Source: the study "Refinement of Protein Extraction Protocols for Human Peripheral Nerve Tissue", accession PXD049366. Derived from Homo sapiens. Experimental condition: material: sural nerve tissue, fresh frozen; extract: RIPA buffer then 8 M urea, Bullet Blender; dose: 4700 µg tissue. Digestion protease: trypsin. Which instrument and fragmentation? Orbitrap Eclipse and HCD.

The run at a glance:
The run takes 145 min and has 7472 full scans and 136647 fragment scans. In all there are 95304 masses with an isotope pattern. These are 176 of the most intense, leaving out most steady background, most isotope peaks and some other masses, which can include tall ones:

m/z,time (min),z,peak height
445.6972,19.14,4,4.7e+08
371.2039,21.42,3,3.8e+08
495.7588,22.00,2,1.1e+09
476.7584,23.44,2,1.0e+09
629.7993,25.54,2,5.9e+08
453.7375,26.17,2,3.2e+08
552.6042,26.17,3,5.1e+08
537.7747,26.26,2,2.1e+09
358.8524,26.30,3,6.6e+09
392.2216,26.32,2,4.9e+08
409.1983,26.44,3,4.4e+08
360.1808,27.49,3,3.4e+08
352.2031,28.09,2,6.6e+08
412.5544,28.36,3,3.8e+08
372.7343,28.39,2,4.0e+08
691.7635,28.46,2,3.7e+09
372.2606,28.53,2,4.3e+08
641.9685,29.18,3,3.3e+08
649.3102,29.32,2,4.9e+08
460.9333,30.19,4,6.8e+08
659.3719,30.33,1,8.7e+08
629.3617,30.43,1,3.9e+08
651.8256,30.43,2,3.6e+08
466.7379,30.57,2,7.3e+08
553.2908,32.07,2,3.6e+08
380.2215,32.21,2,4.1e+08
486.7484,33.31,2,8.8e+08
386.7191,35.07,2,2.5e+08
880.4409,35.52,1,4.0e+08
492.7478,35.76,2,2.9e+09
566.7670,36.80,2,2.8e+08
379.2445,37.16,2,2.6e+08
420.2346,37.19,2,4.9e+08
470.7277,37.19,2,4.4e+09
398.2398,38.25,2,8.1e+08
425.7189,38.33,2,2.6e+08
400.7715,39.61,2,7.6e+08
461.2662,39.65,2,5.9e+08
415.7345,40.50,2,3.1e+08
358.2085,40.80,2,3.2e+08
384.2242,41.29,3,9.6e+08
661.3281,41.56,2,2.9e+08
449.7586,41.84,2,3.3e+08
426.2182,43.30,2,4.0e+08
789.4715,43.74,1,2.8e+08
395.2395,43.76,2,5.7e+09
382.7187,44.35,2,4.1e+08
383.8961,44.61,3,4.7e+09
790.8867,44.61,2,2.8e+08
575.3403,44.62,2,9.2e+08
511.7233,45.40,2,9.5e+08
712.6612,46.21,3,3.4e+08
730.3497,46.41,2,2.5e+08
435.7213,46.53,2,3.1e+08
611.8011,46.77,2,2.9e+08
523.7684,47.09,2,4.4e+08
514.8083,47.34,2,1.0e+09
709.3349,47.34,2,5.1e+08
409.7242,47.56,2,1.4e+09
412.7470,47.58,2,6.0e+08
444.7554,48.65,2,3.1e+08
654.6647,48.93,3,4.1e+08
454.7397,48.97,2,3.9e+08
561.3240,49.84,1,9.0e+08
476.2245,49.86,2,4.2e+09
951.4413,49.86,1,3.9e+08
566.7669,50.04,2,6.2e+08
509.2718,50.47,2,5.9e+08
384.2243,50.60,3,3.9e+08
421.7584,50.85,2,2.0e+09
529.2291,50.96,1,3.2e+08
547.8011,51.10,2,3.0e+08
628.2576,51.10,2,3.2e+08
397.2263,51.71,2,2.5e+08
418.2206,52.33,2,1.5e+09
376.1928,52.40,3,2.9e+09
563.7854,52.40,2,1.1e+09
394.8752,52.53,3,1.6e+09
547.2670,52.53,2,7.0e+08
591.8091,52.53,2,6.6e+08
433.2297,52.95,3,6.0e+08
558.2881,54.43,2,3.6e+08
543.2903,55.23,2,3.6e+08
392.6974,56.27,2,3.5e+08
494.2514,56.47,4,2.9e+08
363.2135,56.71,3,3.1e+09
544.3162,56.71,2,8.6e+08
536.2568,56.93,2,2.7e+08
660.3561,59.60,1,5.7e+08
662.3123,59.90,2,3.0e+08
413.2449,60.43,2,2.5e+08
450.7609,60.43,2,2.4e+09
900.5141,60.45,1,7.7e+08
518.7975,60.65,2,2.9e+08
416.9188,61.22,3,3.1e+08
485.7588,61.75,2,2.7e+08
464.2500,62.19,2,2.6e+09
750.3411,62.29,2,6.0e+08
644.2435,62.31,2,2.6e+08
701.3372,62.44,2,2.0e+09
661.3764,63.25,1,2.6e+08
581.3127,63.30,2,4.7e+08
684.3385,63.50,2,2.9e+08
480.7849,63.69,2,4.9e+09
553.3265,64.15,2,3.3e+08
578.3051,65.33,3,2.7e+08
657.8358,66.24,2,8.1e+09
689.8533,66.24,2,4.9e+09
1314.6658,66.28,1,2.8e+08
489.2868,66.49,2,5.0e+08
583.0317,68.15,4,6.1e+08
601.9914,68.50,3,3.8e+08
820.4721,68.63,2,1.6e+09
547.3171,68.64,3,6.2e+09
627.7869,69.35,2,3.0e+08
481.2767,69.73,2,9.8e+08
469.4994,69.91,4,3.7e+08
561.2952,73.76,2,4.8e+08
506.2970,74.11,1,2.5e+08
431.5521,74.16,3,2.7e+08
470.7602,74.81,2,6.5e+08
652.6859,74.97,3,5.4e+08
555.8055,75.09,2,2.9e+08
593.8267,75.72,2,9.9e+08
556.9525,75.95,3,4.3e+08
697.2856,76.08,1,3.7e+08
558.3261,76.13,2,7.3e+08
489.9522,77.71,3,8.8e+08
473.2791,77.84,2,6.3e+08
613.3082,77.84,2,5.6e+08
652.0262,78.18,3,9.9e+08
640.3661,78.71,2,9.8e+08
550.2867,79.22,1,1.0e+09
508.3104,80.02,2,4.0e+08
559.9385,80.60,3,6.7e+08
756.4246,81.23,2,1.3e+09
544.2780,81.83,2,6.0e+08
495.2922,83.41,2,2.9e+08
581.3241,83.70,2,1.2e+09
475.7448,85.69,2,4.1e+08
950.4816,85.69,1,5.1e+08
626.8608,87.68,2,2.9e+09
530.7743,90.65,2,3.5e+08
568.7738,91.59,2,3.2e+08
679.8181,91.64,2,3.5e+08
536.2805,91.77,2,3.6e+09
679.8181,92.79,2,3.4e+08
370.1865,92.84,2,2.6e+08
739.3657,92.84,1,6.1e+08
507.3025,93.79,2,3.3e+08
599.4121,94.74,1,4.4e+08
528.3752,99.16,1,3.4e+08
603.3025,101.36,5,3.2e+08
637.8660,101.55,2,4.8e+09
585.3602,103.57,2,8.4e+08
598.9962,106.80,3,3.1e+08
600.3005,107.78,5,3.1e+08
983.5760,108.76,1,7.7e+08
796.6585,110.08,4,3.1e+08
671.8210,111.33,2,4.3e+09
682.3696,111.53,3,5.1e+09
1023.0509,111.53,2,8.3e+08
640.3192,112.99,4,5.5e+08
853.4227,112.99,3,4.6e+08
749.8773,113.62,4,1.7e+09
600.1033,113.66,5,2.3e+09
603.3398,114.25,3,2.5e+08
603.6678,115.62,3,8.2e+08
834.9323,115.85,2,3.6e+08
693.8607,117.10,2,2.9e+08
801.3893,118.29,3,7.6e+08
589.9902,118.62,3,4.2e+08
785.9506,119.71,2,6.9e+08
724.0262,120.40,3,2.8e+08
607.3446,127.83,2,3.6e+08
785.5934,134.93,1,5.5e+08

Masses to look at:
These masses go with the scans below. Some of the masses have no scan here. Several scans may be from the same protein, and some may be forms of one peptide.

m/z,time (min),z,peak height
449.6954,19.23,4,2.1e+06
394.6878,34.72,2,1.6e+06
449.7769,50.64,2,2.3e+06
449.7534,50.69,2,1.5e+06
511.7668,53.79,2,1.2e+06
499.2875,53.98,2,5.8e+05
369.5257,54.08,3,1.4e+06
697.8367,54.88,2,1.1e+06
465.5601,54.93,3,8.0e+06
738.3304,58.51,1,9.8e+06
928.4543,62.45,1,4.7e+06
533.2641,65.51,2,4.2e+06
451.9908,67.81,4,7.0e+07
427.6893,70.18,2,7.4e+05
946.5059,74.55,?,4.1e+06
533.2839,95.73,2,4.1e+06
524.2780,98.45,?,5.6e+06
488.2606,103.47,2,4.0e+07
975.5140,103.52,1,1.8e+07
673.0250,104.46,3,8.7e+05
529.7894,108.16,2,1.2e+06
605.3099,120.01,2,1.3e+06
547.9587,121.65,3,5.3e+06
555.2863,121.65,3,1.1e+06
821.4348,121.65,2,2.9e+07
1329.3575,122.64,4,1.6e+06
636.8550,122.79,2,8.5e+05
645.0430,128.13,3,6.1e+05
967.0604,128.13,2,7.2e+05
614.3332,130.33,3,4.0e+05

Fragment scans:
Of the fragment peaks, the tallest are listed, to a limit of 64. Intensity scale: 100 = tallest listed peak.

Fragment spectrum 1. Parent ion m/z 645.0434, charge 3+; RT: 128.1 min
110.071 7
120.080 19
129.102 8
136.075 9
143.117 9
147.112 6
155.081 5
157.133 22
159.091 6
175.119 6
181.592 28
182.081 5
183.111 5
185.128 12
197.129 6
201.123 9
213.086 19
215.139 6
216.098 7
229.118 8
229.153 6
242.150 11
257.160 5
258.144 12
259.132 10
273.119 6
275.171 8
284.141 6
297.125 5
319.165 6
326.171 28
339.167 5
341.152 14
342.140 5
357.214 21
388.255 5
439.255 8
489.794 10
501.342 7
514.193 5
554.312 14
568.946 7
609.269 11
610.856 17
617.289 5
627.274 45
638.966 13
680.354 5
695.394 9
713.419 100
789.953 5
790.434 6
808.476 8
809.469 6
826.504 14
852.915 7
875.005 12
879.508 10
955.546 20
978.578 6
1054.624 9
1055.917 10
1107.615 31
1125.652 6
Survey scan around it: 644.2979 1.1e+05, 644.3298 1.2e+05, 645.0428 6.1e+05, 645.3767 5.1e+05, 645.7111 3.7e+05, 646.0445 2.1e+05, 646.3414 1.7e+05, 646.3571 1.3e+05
Identified fragments:
129.102,y1-H2O
147.112,y1
155.081,internal-GP
157.133,a2
159.091,Imm-W
185.128,b2
201.123,internal-VE-CO
213.086,internal-PD
229.118,internal-VE
242.150,b3
257.160,y2-H2O
258.144,y2-NH3
275.171,y2
284.141,internal-PW
326.171,internal-IPD
357.214,y6++
388.255,y3
439.255,internal-VEIP
501.342,y4
610.856,y11-H2O++
695.394,b7
713.419,y6
789.953,y14++
808.476,b8
809.469,y7-NH3
826.504,y7
875.005,y16++
879.508,b9
955.546,y8
978.578,b10
1054.624,y9
1107.615,b11
1125.652,y10
Likeliest peptide: ALGLGPWLAVEIPDLIQK
Match confidence: firm, 99%
From: Ubiquitin-fold modifier-conjugating enzyme 1 (UFC1, Q9Y3C8)

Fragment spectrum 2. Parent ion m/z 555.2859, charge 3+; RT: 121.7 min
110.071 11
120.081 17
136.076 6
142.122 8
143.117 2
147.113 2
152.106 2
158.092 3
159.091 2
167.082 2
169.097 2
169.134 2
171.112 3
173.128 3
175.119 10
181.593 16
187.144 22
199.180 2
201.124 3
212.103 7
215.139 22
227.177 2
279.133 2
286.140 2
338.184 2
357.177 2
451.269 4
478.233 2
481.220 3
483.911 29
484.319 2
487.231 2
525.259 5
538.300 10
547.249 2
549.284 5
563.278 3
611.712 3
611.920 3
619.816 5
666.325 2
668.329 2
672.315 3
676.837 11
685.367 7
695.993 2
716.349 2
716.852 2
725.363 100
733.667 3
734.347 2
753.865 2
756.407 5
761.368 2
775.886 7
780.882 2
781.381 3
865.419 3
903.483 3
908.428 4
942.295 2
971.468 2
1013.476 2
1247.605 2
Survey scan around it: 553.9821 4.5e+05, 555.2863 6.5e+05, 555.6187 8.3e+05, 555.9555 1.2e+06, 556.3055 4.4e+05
Identified fragments:
120.081,Imm-F
136.076,Imm-Y
158.092,y1-NH3
173.128,internal-SL-CO
175.119,y1
187.144,a2
201.124,internal-SL
212.103,internal-PN
215.139,b2
338.184,y2
451.269,y3
483.911,y12+++
538.300,y4
547.249,internal-PNLAE[Cation:Na]
549.284,p-H2O+++
563.278,y9++
619.816,y10++
676.837,y11++
685.367,y5
716.349,y12-H2O++
716.852,y12-NH3++
725.363,y12++
756.407,y6
775.886,y13++
903.483,y7
Likeliest peptide: ITPNLAEFAFSLYR plus a sodium ion in place of a proton (+21.982 Da), site not determined
Match confidence: good, 90%
From: Alpha-1-antitrypsin (SERPINA1, P01009)

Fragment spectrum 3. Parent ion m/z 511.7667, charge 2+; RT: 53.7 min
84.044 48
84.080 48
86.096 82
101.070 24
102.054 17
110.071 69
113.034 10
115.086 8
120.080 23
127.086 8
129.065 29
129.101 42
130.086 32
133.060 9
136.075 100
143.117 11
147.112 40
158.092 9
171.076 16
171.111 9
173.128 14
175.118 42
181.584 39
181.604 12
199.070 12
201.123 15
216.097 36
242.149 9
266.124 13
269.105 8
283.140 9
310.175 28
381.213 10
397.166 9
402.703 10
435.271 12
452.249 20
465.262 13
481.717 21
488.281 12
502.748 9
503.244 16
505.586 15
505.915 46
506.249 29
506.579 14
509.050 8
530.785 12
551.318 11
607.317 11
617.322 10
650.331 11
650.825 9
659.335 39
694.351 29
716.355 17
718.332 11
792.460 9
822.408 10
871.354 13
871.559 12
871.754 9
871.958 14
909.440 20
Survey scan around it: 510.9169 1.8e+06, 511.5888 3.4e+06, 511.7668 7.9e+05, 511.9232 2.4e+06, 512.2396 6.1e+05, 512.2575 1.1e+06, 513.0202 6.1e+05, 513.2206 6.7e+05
Identified fragments:
84.044,Imm-Q-NH3
86.096,Imm-L/I
101.070,Imm-Q
120.080,Imm-F
158.092,y1-NH3
173.128,a2
175.118,y1
201.123,b2
402.703,y7-H2O++
435.271,y3
607.317,y5
694.351,y6
822.408,y7
909.440,y8
Likeliest peptide: ISQSGDFLR
Match confidence: firm, 99%
From: Peptidyl-prolyl cis-trans isomerase FKBP9 (FKBP9, O95302)
Probably co-isolated: TNEQMHQLVAAYK/3 at m/z 511.59, with y1 147.112, b2 216.097, y2 310.175, y3 381.213, y4 452.249, y5 551.318, y7 792.460

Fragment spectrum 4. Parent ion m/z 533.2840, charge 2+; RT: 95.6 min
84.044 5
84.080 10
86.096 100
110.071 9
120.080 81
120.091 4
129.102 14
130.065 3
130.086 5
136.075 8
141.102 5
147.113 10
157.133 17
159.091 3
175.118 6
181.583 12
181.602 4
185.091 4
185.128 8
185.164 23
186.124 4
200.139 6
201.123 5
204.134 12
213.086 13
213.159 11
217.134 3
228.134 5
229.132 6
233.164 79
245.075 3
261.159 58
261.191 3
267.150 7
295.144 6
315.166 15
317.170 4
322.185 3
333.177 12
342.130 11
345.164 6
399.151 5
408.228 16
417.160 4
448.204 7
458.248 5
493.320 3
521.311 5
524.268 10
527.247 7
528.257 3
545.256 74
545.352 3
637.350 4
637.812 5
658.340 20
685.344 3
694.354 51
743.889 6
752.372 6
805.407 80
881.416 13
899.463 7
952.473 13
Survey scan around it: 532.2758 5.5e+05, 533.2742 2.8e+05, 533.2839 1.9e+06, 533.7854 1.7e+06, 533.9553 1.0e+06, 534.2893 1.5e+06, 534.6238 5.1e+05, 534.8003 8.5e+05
Identified fragments:
84.044,Imm-E-H2O
84.080,Imm-K-NH3
86.096,Imm-L/I
120.080,Imm-F
129.102,y1-H2O
130.086,y1-NH3
147.113,y1
185.091,internal-PD-CO
186.124,y2-H2O
204.134,y2
213.086,internal-PD
233.164,a2
245.075,internal-DE
261.159,b2
267.150,internal-FF-CO
295.144,internal-FF
315.166,y3-H2O
333.177,y3
342.130,internal-PDE
399.151,internal-PDEG
408.228,b3
448.204,y4
493.320,a4
521.311,b4
527.247,y5-H2O
545.256,y5
658.340,y6
805.407,y7
952.473,y8
Likeliest peptide: IFFLPDEGK
Match confidence: firm, 99%
From: Alpha-1-antitrypsin (SERPINA1, P01009)

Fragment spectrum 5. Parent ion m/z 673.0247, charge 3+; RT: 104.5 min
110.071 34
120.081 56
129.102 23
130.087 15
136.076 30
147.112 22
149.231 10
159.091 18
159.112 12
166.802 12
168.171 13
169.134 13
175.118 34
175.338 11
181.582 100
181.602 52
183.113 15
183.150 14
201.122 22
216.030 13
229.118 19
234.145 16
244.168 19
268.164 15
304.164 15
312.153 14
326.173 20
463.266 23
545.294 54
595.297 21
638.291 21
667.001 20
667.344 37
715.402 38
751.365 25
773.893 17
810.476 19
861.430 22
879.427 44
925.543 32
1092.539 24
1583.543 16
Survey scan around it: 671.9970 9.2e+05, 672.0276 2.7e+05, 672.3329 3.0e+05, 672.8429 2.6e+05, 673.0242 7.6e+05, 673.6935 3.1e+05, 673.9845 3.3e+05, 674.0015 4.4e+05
Identified fragments:
129.102,y1-H2O
130.087,y1-NH3
147.112,y1
234.145,y2
268.164,internal-PLG
463.266,y9++
545.294,y5
638.291,b6
667.344,p-NH3+++
715.402,y7
751.365,b7
810.476,y8-H2O
879.427,b8
925.543,y9
1092.539,b10
Likeliest peptide: APEEPNIQVNPLGIPVN[Deamidated]SK
Match confidence: good, 85%
From: Cell surface glycoprotein MUC18 (MCAM, P43121)

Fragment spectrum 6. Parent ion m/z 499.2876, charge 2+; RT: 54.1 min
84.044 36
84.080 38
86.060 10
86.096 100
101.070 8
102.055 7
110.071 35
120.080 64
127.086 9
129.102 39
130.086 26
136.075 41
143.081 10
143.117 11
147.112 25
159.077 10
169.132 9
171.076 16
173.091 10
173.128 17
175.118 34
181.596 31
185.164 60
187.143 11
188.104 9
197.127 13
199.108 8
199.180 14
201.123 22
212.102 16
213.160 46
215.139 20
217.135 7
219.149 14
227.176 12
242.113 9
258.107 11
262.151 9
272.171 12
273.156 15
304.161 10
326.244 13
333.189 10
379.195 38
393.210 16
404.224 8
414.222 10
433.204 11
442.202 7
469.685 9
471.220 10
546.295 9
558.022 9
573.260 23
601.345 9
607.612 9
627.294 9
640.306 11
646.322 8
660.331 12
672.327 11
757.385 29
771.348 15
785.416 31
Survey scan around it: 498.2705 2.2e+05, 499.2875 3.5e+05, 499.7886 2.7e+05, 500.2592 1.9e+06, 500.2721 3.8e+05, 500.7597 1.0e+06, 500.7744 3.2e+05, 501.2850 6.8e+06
Identified fragments: no ion series assigned
Likeliest peptide: no reliable match

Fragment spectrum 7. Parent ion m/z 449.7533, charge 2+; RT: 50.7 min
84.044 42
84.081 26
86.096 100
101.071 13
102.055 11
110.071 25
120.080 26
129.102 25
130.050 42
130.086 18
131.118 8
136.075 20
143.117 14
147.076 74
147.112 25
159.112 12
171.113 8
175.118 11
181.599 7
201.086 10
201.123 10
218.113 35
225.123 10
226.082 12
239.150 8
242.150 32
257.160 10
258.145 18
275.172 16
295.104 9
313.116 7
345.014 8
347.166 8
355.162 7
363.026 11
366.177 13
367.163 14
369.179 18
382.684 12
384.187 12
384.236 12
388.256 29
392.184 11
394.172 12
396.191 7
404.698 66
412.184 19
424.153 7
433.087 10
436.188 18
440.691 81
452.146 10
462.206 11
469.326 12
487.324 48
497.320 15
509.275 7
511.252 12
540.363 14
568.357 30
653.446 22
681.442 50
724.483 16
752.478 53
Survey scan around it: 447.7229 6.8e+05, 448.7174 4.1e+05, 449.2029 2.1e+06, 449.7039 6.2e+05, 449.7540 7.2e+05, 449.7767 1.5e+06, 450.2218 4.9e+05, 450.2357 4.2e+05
Identified fragments:
84.044,a1
84.081,Imm-K-NH3
86.096,Imm-L/I
101.071,Imm-Q
129.102,y1-H2O
130.086,y1-NH3
147.112,y1
226.082,b2
257.160,y2-H2O
258.145,y2-NH3
275.172,y2
295.104,b3-H2O
313.116,b3
384.187,a4
388.256,y3
394.172,b4-H2O
412.184,b4
487.324,y4
511.252,b5
Likeliest peptide: [Gln->pyro-Glu]-QNSVVLQK
Match confidence: firm, 99%
From: Collagen alpha-1(XII) chain (COL12A1, Q99715)

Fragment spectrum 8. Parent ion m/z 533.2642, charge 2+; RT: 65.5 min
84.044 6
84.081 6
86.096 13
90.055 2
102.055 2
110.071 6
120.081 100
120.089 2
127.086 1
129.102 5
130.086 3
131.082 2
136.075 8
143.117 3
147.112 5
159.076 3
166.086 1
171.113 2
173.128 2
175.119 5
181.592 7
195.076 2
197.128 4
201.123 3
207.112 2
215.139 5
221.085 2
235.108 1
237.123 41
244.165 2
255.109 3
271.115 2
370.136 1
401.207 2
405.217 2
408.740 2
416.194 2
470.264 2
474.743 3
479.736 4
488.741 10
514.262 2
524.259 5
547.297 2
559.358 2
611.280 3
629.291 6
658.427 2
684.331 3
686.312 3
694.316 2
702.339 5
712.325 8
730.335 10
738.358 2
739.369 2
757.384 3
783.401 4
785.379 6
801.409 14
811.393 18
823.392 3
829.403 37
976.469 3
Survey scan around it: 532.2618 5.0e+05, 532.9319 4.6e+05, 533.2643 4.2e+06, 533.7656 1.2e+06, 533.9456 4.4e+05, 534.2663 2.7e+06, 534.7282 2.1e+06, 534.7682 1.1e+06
Identified fragments:
84.044,Imm-E-H2O
86.096,Imm-L/I
90.055,y1
102.055,a1
120.081,Imm-F
173.128,internal-TV-CO
201.123,internal-TV
215.139,a2
237.123,y2
479.736,b8-H2O++
488.741,b8++
514.262,b4
524.259,p-H2O++
611.280,b5-H2O
629.291,b5
702.339,a6
712.325,b6-H2O
730.335,b6
801.409,a7
811.393,b7-H2O
823.392,y7
829.403,b7
976.469,b8
Likeliest peptide: ELDRDTVFA
Match confidence: firm, 99%
From: Alpha-1-antitrypsin (SERPINA1, P01009)

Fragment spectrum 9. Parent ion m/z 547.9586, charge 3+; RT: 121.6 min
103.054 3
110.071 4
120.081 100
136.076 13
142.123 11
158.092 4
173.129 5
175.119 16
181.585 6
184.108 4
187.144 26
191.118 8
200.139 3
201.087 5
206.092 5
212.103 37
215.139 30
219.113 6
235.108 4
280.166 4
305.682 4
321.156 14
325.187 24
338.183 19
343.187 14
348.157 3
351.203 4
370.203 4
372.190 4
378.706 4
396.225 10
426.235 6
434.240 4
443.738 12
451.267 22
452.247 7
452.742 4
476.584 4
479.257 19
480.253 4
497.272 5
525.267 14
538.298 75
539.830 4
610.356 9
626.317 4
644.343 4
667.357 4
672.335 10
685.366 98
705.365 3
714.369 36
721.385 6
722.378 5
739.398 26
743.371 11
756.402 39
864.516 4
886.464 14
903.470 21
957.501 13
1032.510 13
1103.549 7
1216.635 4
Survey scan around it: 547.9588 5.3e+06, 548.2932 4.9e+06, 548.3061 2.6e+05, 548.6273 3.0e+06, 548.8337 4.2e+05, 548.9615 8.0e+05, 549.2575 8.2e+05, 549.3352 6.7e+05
Relative to scan 2, the neutral mass is about 21.98 Da lighter. Recurring here: scan 2's b2, y1, y2, y3, y4, y5, y6 and y7. Moved by the same mass, divided by the ion's charge: scan 2's y12++ to 714.369, y12+++ to 476.584.
Identified fragments:
120.081,Imm-F
136.076,Imm-Y
158.092,y1-NH3
175.119,y1
184.108,internal-PN-CO
187.144,a2
191.118,internal-FA-CO
201.087,internal-AE
212.103,internal-PN
215.139,b2
219.113,internal-FA
235.108,internal-FS
321.156,y2-NH3
325.187,internal-PNL
338.183,y2
343.187,y5++
348.157,internal-AEF
378.706,y6++
396.225,internal-PNLA
426.235,b4
434.240,y3-NH3
451.267,y3
476.584,y12+++
525.267,internal-PNLAE
538.298,y4
610.356,b6
667.357,y5-H2O
672.335,internal-PNLAEF
685.366,y5
705.365,y12-H2O++
714.369,y12++
721.385,b7-H2O
722.378,b7-NH3
739.398,b7
756.402,y6
886.464,b8
903.470,y7
957.501,b9
1032.510,y8
1103.549,y9
1216.635,y10
Likeliest peptide: ITPNLAEFAFSLYR
Match confidence: firm, 99%
From: Alpha-1-antitrypsin (SERPINA1, P01009)

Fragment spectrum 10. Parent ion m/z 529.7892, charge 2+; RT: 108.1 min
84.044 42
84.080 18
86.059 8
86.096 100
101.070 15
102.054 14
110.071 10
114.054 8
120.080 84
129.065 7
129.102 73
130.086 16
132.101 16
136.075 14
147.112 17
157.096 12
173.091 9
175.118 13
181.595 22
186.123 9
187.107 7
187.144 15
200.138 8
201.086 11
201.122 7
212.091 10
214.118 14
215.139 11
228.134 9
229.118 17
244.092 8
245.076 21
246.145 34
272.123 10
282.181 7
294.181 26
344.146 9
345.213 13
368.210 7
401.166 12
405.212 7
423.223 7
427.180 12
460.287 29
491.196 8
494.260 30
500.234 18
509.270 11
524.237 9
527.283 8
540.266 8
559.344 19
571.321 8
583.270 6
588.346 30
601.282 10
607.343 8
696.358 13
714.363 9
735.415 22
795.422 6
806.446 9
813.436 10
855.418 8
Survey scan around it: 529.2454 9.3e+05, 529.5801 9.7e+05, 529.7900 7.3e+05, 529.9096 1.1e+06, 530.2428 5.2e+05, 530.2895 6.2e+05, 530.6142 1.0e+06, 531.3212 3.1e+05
Identified fragments:
84.044,Imm-E-H2O
86.096,Imm-L/I
102.054,Imm-E
129.102,a2
132.101,y1
157.096,b2
228.134,y2-H2O
229.118,y2-NH3
246.145,y2
272.123,b3
344.146,internal-VDE
345.213,y3
401.166,b4
500.234,b5
559.344,y5
583.270,b6-H2O
601.282,b6
696.358,b7-H2O
714.363,b7
795.422,b8-H2O
813.436,b8
Likeliest peptide: GVDEVTIVNI
Match confidence: firm, 99%
From: Annexin A2 (ANXA2, P07355) (or a close relative)

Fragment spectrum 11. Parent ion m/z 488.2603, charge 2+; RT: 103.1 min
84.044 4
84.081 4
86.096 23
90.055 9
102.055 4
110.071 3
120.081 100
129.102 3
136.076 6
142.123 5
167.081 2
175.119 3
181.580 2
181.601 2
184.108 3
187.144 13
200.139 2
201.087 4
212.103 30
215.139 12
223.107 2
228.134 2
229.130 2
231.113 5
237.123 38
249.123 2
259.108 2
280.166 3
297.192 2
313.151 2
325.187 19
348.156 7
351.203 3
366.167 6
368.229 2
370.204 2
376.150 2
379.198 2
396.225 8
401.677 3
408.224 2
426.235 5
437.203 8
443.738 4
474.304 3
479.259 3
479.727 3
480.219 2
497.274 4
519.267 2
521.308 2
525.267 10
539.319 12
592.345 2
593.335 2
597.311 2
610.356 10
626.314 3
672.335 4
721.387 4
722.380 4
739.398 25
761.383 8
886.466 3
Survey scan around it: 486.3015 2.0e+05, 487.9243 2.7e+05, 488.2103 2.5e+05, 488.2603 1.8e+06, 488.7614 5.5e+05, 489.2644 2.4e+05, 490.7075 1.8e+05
Compared with scan 9, this peptide measures about 666.35 Da lighter. Recurring here: scan 9's b2, b4, b6, b7 and b8. Moved by the same mass: scan 9's y6 to 90.055 (y1 here), y7 to 237.123 (y2 here), y8 to 366.167 (y3 here), y9 to 437.203 (y4 here).
Identified fragments:
84.044,Imm-E-H2O
86.096,Imm-L/I
90.055,y1
102.055,Imm-E
120.081,Imm-F
184.108,internal-PN-CO
187.144,a2
200.139,internal-NL-CO
201.087,internal-AE
212.103,internal-PN
215.139,b2
228.134,internal-NL
237.123,y2
313.151,internal-TPN
325.187,internal-PNL
348.156,y3-H2O
366.167,y3
396.225,internal-PNLA
408.224,b4-H2O
426.235,b4
437.203,y4
479.259,p-H2O++
521.308,b5-H2O
525.267,internal-PNLAE
539.319,b5
592.345,b6-H2O
593.335,b6-NH3
610.356,b6
672.335,internal-PNLAEF
721.387,b7-H2O
739.398,b7
761.383,y7
886.466,b8
Likeliest peptide: ITPNLAEFA
Match confidence: firm, 99%
From: Alpha-1-antitrypsin (SERPINA1, P01009)

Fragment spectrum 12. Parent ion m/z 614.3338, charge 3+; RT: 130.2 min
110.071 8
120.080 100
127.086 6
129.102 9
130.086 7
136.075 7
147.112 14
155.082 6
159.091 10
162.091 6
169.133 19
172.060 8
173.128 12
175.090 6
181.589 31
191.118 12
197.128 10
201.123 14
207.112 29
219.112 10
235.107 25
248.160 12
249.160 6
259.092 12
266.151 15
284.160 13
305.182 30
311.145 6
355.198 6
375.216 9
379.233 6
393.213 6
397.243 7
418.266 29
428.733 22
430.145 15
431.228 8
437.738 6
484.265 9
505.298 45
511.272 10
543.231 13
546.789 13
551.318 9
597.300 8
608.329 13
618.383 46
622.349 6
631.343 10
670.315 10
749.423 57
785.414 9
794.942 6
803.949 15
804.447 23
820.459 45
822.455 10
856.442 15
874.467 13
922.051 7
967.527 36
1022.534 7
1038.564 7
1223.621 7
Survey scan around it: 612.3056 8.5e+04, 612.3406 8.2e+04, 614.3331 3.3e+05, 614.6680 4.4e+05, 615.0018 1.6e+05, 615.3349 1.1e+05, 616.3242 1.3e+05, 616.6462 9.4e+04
Identified fragments:
120.080,Imm-F
129.102,y1-H2O
130.086,y1-NH3
147.112,y1
169.133,internal-PV-CO
191.118,internal-AF-CO
197.128,internal-PV
201.123,y4-NH3++
207.112,a2
219.112,internal-AF
235.107,b2
248.160,y2
266.151,internal-SPV-H2O
284.160,internal-SPV
305.182,y3
375.216,y7++
397.243,internal-PVSI
418.266,y4
431.228,b4
484.265,y9++
505.298,y5
511.272,y10-NH3++
608.329,p-H2O+++
618.383,y6
631.343,b6
749.423,y7
785.414,b8-H2O
794.942,y16-H2O++
803.949,y16++
804.447,y16++ 13C
820.459,y8
874.467,b9
967.527,y9
1038.564,y10
1223.621,b12
Likeliest peptide: FSPVSIATAFAMLSLGTK
Match confidence: firm, 99%
From: Alpha-1-antitrypsin (SERPINA1, P01009)

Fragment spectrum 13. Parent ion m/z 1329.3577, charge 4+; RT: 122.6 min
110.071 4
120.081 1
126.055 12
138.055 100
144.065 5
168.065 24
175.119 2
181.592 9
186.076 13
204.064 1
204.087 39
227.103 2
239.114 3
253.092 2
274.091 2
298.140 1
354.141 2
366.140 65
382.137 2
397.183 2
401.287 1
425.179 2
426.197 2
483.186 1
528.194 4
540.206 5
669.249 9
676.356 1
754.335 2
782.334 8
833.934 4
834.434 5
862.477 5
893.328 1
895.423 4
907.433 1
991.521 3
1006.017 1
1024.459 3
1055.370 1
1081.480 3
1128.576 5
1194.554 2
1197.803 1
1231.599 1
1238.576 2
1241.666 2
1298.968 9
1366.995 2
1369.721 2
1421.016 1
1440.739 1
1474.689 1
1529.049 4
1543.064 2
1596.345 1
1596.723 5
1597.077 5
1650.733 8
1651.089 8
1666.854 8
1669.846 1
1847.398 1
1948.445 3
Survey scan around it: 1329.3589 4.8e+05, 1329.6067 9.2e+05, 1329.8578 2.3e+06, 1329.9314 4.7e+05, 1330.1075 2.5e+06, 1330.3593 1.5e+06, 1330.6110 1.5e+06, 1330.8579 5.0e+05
Identified fragments:
110.071,Imm-H
120.081,Imm-F
138.055,oxonium HexNAc fragment
144.065,oxonium HexNAc fragment
168.065,oxonium HexNAc-2H2O
175.119,y1
186.076,oxonium HexNAc-H2O
204.087,oxonium HexNAc
227.103,internal-PE
239.114,internal-TH
253.092,internal-HD
298.140,internal-PEA
354.141,internal-DTH
366.140,oxonium HexHexNAc
382.137,internal-HDE
397.183,a4
401.287,y3
425.179,b4
426.197,internal-PEAQ
483.186,internal-THDE
528.194,oxonium Hex2HexNAc
540.206,b5
669.249,b6
676.356,y11-H2O++
754.335,a7
782.334,b7
833.934,y14++
834.434,y14++ 13C
862.477,y7
895.423,b8
991.521,y8
1024.459,b9
1081.480,b10
1128.576,y9
1194.554,b11
1241.666,y10
1298.968,Y1+++
1369.721,y11
1474.689,Y4+++
1666.854,y14
Likeliest peptide: ADTHDEILEGLNFN[Glycan:HexNAc4Hex5]LTEIPEAQIHEGFQELLR
Match confidence: good, 90%
From: Alpha-1-antitrypsin (SERPINA1, P01009)

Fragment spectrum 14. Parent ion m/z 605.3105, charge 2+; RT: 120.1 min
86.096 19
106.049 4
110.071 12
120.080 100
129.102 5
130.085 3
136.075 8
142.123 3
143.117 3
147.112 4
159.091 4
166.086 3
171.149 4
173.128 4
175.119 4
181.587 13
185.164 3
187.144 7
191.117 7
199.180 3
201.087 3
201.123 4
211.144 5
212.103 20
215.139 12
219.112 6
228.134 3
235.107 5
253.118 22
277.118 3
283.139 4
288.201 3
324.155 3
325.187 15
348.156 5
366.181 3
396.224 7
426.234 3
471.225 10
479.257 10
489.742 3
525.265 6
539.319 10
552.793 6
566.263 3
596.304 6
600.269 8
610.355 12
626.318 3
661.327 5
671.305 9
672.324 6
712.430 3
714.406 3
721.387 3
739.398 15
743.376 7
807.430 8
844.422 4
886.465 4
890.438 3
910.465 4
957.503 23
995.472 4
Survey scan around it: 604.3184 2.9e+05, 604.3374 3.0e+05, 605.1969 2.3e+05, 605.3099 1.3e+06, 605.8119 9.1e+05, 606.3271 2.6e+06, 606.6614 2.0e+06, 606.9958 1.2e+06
Compared with scan 11, the neutral mass is about 234.10 Da heavier. The peaks in common include that scan's b2, b4, b5, b6, b7 and b8. Moved by the same mass: that scan's y1 to 324.155 (y3 here), y2 to 471.225 (y4 here), y3 to 600.269 (y5 here), y4 to 671.305 (y6 here).
Identified fragments:
86.096,Imm-L/I
106.049,y1
120.080,Imm-F
187.144,a2
191.117,internal-FA-CO
201.087,internal-AE
212.103,internal-PN
215.139,b2
219.112,internal-FA
228.134,internal-NL
235.107,y2-H2O
253.118,y2
277.118,internal-EF
324.155,y3
325.187,internal-PNL
348.156,internal-AEF
366.181,internal-FAF
396.224,internal-PNLA
426.234,b4
471.225,y4
525.265,internal-PNLAE
539.319,b5
596.304,p-H2O++
600.269,y5
610.355,b6
671.305,y6
721.387,b7-H2O
739.398,b7
886.465,b8
957.503,b9
Likeliest peptide: ITPNLAEFAFS
Match confidence: firm, 99%
From: Alpha-1-antitrypsin (SERPINA1, P01009)

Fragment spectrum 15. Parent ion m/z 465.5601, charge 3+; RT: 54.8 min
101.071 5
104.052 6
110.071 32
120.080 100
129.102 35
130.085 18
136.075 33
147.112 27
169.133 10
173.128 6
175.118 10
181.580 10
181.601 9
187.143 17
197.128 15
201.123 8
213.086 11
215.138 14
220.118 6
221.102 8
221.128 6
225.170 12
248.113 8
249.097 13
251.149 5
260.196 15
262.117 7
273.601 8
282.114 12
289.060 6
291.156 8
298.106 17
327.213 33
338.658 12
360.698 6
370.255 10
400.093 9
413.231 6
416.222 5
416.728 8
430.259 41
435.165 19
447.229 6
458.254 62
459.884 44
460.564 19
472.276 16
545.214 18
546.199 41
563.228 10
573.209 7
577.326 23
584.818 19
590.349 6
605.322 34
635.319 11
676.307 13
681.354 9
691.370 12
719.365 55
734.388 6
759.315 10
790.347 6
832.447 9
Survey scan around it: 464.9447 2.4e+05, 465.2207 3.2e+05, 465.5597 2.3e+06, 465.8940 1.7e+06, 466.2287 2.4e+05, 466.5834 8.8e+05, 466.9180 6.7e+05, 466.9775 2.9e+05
Identified fragments:
101.071,Imm-Q
104.052,Imm-M
110.071,Imm-H
120.080,Imm-F
129.102,y1-H2O
130.085,y1-NH3
147.112,y1
262.117,internal-FN
273.601,y4-NH3++
282.114,y4++
289.060,internal-HC[Trioxidation]
298.106,y2
327.213,b3
338.658,y5++
416.728,b7++
430.259,a4
435.165,y3
458.254,b4
459.884,p-NH3+++
545.214,y4-H2O
546.199,y4-NH3
563.228,y4
577.326,a5
605.322,b5
676.307,y5
691.370,a6
719.365,b6
790.347,y6
832.447,b7
Likeliest peptide: RLGMFNIQHC[Trioxidation]K
Match confidence: good, 90%
From: Alpha-1-antitrypsin (SERPINA1, P01009)

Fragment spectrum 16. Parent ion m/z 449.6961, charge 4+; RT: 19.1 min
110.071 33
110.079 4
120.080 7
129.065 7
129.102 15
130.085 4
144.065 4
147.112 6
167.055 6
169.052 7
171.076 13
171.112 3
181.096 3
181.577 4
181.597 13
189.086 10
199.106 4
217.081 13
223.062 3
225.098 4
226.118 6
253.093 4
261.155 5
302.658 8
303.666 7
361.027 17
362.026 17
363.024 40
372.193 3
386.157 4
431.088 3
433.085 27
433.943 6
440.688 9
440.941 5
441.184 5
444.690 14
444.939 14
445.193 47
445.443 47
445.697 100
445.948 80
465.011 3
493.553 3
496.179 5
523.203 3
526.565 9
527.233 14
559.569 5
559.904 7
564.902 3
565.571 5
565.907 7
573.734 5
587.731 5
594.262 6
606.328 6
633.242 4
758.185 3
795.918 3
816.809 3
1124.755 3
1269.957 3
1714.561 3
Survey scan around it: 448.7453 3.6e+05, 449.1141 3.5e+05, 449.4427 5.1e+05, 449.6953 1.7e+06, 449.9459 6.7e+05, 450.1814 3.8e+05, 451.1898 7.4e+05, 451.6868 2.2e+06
Identified fragments:
110.071,Imm-H
120.080,Imm-F
129.102,y1-H2O
130.085,y1-NH3
147.112,y1
189.086,a2
217.081,b2
261.155,y2
303.666,y5++
372.193,y6++
445.193,p-H2O++++
445.443,p-NH3++++
493.553,y12+++
496.179,internal-HDQD
527.233,y13+++
565.571,y14+++
565.907,y14+++ 13C
606.328,y5
816.809,b14-NH3++
Likeliest peptide: TDTSH[Oxidation]HDQDHPTFNK
Match confidence: speculative, 35%
Alternative assignments: TDTSHH[Oxidation]DQDHPTFNK, speculative, 35%
Same sequence; the site is what is uncertain.
From: Alpha-1-antitrypsin (SERPINA1, P01009), if the peptide is right

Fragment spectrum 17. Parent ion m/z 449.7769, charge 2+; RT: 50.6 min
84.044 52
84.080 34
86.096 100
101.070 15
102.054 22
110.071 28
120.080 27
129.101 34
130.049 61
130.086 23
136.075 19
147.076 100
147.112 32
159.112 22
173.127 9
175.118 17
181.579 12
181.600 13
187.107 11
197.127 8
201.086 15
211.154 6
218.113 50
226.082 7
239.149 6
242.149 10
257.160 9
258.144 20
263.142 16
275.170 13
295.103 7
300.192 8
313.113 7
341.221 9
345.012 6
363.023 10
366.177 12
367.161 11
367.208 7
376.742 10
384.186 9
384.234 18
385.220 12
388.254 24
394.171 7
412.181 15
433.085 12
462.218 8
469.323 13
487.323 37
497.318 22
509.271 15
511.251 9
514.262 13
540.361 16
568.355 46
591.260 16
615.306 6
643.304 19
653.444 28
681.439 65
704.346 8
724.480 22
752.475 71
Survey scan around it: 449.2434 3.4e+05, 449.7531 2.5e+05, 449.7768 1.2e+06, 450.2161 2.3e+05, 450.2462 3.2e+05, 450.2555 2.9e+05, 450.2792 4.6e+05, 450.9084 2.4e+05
Identified fragments:
84.044,Imm-Q-NH3
86.096,Imm-L/I
101.070,Imm-Q
130.049,y1-NH3
147.076,y1
201.086,y2-NH3
218.113,y2
239.149,b2-NH3
242.149,internal-QI
341.221,b6++
367.208,b3-NH3
376.742,b7++
384.234,b3
469.323,a4
497.318,b4
540.361,a5
568.355,b5
653.444,a6
681.439,b6
724.480,a7
752.475,b7
Likeliest peptide: RVQIALAQ
Match confidence: good, 95%
From: Collagen alpha-1(XII) chain (COL12A1, Q99715)

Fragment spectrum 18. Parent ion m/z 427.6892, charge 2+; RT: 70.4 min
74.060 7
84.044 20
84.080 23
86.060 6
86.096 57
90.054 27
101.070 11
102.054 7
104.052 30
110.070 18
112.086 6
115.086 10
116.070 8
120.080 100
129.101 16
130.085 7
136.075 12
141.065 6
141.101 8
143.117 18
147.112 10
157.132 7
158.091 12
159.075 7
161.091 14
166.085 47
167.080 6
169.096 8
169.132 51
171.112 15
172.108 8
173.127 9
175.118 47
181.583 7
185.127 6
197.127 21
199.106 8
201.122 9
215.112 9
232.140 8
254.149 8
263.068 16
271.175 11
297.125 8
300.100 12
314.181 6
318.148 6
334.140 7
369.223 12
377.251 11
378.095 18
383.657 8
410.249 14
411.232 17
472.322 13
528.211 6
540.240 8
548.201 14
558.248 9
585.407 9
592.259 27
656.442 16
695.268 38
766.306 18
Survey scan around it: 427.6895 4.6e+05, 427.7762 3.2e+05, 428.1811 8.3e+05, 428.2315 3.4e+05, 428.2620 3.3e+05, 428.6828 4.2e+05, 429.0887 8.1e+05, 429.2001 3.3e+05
Identified fragments:
74.060,Imm-T
84.044,Imm-E-H2O
102.054,Imm-E
104.052,Imm-M
120.080,Imm-F
141.065,b2-H2O
159.075,b2
166.085,y1
297.125,y2
540.240,b7-H2O
558.248,b7
Likeliest peptide: GTEAAGAMF
Match confidence: speculative, 30%
From: Alpha-1-antitrypsin (SERPINA1, P01009), if the peptide is right

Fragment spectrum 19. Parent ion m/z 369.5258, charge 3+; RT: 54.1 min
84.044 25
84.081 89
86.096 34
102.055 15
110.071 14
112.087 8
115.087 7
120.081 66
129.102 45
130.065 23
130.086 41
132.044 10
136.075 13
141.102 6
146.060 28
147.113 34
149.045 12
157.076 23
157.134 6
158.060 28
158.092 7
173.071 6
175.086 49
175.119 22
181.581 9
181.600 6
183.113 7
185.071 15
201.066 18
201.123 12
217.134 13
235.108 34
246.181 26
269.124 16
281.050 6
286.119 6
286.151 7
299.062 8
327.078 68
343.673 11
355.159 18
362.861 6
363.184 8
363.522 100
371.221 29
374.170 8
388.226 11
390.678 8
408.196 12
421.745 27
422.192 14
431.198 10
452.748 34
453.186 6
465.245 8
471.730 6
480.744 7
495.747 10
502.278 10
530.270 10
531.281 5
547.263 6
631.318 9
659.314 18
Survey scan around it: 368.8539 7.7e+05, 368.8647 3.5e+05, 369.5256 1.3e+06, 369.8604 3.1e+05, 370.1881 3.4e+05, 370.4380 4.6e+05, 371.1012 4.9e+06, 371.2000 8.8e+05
Identified fragments:
84.044,Imm-E-H2O
84.081,Imm-K-NH3
102.055,Imm-E
112.087,Imm-R-NH3
120.081,Imm-F
129.102,y1-H2O
130.086,y1-NH3
147.113,y1
175.086,a1
246.181,y2
363.522,p-H2O+++
374.170,internal-PFE
388.226,y6++
422.192,b6-H2O++
431.198,b6++
452.748,y7++
471.730,b7-H2O++
530.270,internal-ERPF
Likeliest peptide: W[Oxidation]ERPFEVK
Match confidence: good, 85%
From: Alpha-1-antitrypsin (SERPINA1, P01009)

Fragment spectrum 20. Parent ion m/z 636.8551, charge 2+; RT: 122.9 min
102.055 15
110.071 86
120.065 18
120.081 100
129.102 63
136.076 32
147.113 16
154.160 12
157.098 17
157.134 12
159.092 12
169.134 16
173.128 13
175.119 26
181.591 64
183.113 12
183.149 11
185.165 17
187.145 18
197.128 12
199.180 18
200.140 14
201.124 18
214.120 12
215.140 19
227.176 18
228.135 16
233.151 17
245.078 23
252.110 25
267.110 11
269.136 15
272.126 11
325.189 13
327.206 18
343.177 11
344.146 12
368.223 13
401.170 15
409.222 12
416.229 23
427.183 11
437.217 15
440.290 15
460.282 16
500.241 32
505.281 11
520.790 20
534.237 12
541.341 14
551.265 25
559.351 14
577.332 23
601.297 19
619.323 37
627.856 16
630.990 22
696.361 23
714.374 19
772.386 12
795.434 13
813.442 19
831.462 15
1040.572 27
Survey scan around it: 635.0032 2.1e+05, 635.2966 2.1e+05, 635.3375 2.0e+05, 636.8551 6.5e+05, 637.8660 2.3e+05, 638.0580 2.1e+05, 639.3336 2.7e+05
Compared with scan 10, the neutral mass is about 214.13 Da heavier. Recurring here: that scan's b2, b3, b4, b5, b7 and b8. Shifted by that mass: that scan's y2 to 460.282 (y4 here), y3 to 559.351 (y5 here).
Identified fragments:
102.055,y1-H2O
120.065,y1
129.102,a2
157.098,b2
215.140,y2-H2O
233.151,y2
272.126,b3
327.206,internal-IVN
344.146,internal-VDE
401.170,b4
440.290,internal-IVNI
460.282,y4
500.241,b5
541.341,y5-H2O
559.351,y5
601.297,b6
627.856,p-H2O++
696.361,b7-H2O
714.374,b7
795.434,b8-H2O
813.442,b8
1040.572,b10
Likeliest peptide: GVDEVTIVNILT
Match confidence: firm, 99%
From: Annexin A2 (ANXA2, P07355)

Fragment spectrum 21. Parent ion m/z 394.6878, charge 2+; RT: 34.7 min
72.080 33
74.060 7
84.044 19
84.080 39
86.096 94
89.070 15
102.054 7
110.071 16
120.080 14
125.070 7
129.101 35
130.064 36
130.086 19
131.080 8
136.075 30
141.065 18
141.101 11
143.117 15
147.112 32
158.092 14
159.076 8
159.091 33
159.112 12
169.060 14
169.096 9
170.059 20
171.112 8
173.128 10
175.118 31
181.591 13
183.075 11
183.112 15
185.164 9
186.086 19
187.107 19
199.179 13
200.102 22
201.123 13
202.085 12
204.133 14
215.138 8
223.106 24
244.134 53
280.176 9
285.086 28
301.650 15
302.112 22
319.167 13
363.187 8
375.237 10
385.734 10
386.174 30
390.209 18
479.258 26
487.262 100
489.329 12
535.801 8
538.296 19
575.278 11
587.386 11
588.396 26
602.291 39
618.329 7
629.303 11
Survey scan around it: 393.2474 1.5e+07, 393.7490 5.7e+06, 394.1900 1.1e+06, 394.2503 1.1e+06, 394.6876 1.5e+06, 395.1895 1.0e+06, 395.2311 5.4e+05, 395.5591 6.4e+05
Identified fragments:
158.092,y1-NH3
159.091,Imm-W
175.118,y1
244.134,y5++
301.650,y6++
302.112,b2
319.167,y3
386.174,p-NH3++
390.209,y4
487.262,y5
602.291,y6
Likeliest peptide: WDPASGR
Match confidence: firm, 99%
From: Collagen alpha-1(XII) chain (COL12A1, Q99715)

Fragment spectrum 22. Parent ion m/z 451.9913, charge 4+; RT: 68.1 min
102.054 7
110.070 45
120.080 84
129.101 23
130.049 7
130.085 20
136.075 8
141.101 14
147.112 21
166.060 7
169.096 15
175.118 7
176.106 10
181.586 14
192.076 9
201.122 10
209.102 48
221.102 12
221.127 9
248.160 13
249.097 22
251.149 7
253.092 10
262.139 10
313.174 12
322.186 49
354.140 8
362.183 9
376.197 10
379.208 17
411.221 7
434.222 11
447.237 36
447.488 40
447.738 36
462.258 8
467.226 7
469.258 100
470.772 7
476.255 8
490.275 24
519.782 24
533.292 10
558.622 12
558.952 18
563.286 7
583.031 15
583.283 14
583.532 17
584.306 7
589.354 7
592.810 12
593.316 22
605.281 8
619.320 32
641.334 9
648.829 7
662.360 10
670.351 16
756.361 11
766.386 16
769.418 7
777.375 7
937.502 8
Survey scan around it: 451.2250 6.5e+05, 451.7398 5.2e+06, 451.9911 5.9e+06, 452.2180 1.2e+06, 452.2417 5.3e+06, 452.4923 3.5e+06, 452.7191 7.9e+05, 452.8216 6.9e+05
Identified fragments:
102.054,Imm-E
110.070,Imm-H
129.101,y1-H2O
130.085,y1-NH3
147.112,y1
248.160,y2
354.140,internal-THD
362.183,b3-NH3
379.208,b3
447.488,p-H2O++++
447.738,p-NH3++++
462.258,y8-NH3++
467.226,internal-LTHD
470.772,y8++
476.255,y12+++
589.354,y5
592.810,y10++
Likeliest peptide: LQHLEN[Deamidated]ELTHDIITK
Match confidence: fair, 80%
From: Alpha-1-antitrypsin (SERPINA1, P01009), if the peptide is right

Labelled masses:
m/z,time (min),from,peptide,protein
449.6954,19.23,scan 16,TDTSH[Oxidation]HDQDHPTFNK (only a guess),"SERPINA1, if the peptide is right"
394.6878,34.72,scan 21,WDPASGR,COL12A1
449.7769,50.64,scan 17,RVQIALAQ,COL12A1
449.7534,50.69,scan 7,[Gln->pyro-Glu]-QNSVVLQK,COL12A1
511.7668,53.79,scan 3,ISQSGDFLR,FKBP9
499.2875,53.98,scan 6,not assigned,-
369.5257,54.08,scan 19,W[Oxidation]ERPFEVK,SERPINA1
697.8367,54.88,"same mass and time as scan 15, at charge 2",RLGMFNIQHC[Trioxidation]K,SERPINA1
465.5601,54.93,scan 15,RLGMFNIQHC[Trioxidation]K,SERPINA1
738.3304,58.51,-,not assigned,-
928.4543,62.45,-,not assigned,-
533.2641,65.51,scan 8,ELDRDTVFA,SERPINA1
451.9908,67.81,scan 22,LQHLEN[Deamidated]ELTHDIITK (uncertain),"SERPINA1, if the peptide is right"
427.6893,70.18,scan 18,GTEAAGAMF (only a guess),"SERPINA1, if the peptide is right"
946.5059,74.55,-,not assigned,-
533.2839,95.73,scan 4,IFFLPDEGK,SERPINA1
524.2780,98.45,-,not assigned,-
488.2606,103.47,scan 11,ITPNLAEFA,SERPINA1
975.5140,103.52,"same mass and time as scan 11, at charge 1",ITPNLAEFA,SERPINA1
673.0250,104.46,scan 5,APEEPNIQVNPLGIPVN[Deamidated]SK,MCAM
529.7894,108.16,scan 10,GVDEVTIVNI,ANXA2 (or a close relative)
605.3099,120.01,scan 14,ITPNLAEFAFS,SERPINA1
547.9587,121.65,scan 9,ITPNLAEFAFSLYR,SERPINA1
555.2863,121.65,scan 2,ITPNLAEFAFSLYR with a sodium ion in place of a proton (+21.982 Da) (unlocalised),SERPINA1
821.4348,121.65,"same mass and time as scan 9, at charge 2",ITPNLAEFAFSLYR,SERPINA1
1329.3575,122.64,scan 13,ADTHDEILEGLNFN[Glycan:HexNAc4Hex5]LTEIPEAQIHEGFQELLR,SERPINA1
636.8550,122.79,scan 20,GVDEVTIVNILT,ANXA2
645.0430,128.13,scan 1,ALGLGPWLAVEIPDLIQK,UFC1
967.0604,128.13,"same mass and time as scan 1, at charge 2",ALGLGPWLAVEIPDLIQK,UFC1
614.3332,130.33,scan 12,FSPVSIATAFAMLSLGTK,SERPINA1

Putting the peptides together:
- Scans 2, 4, 8, 9, 11, 12, 13, 14, 15 and 19: 9 peptides of Alpha-1-antitrypsin (SERPINA1, P01009). These scans cover residues 50-63, 76-125, 199-207, 218-225, 247-257 and 275-283 of its 418 residues. Scans 16, 18 and 22 may belong here too.
- Scans 7, 17 and 21: 3 peptides of Collagen alpha-1(XII) chain (COL12A1, Q99715). These scans cover residues 1235-1242, 1773-1779 and 1805-1812 of its 3063 residues.
- Scans 10 and 20: 2 peptides of Annexin A2 (ANXA2, P07355). These scans cover residues 50-61 of its 339 residues. 1 of the peptides could also come from a close relative.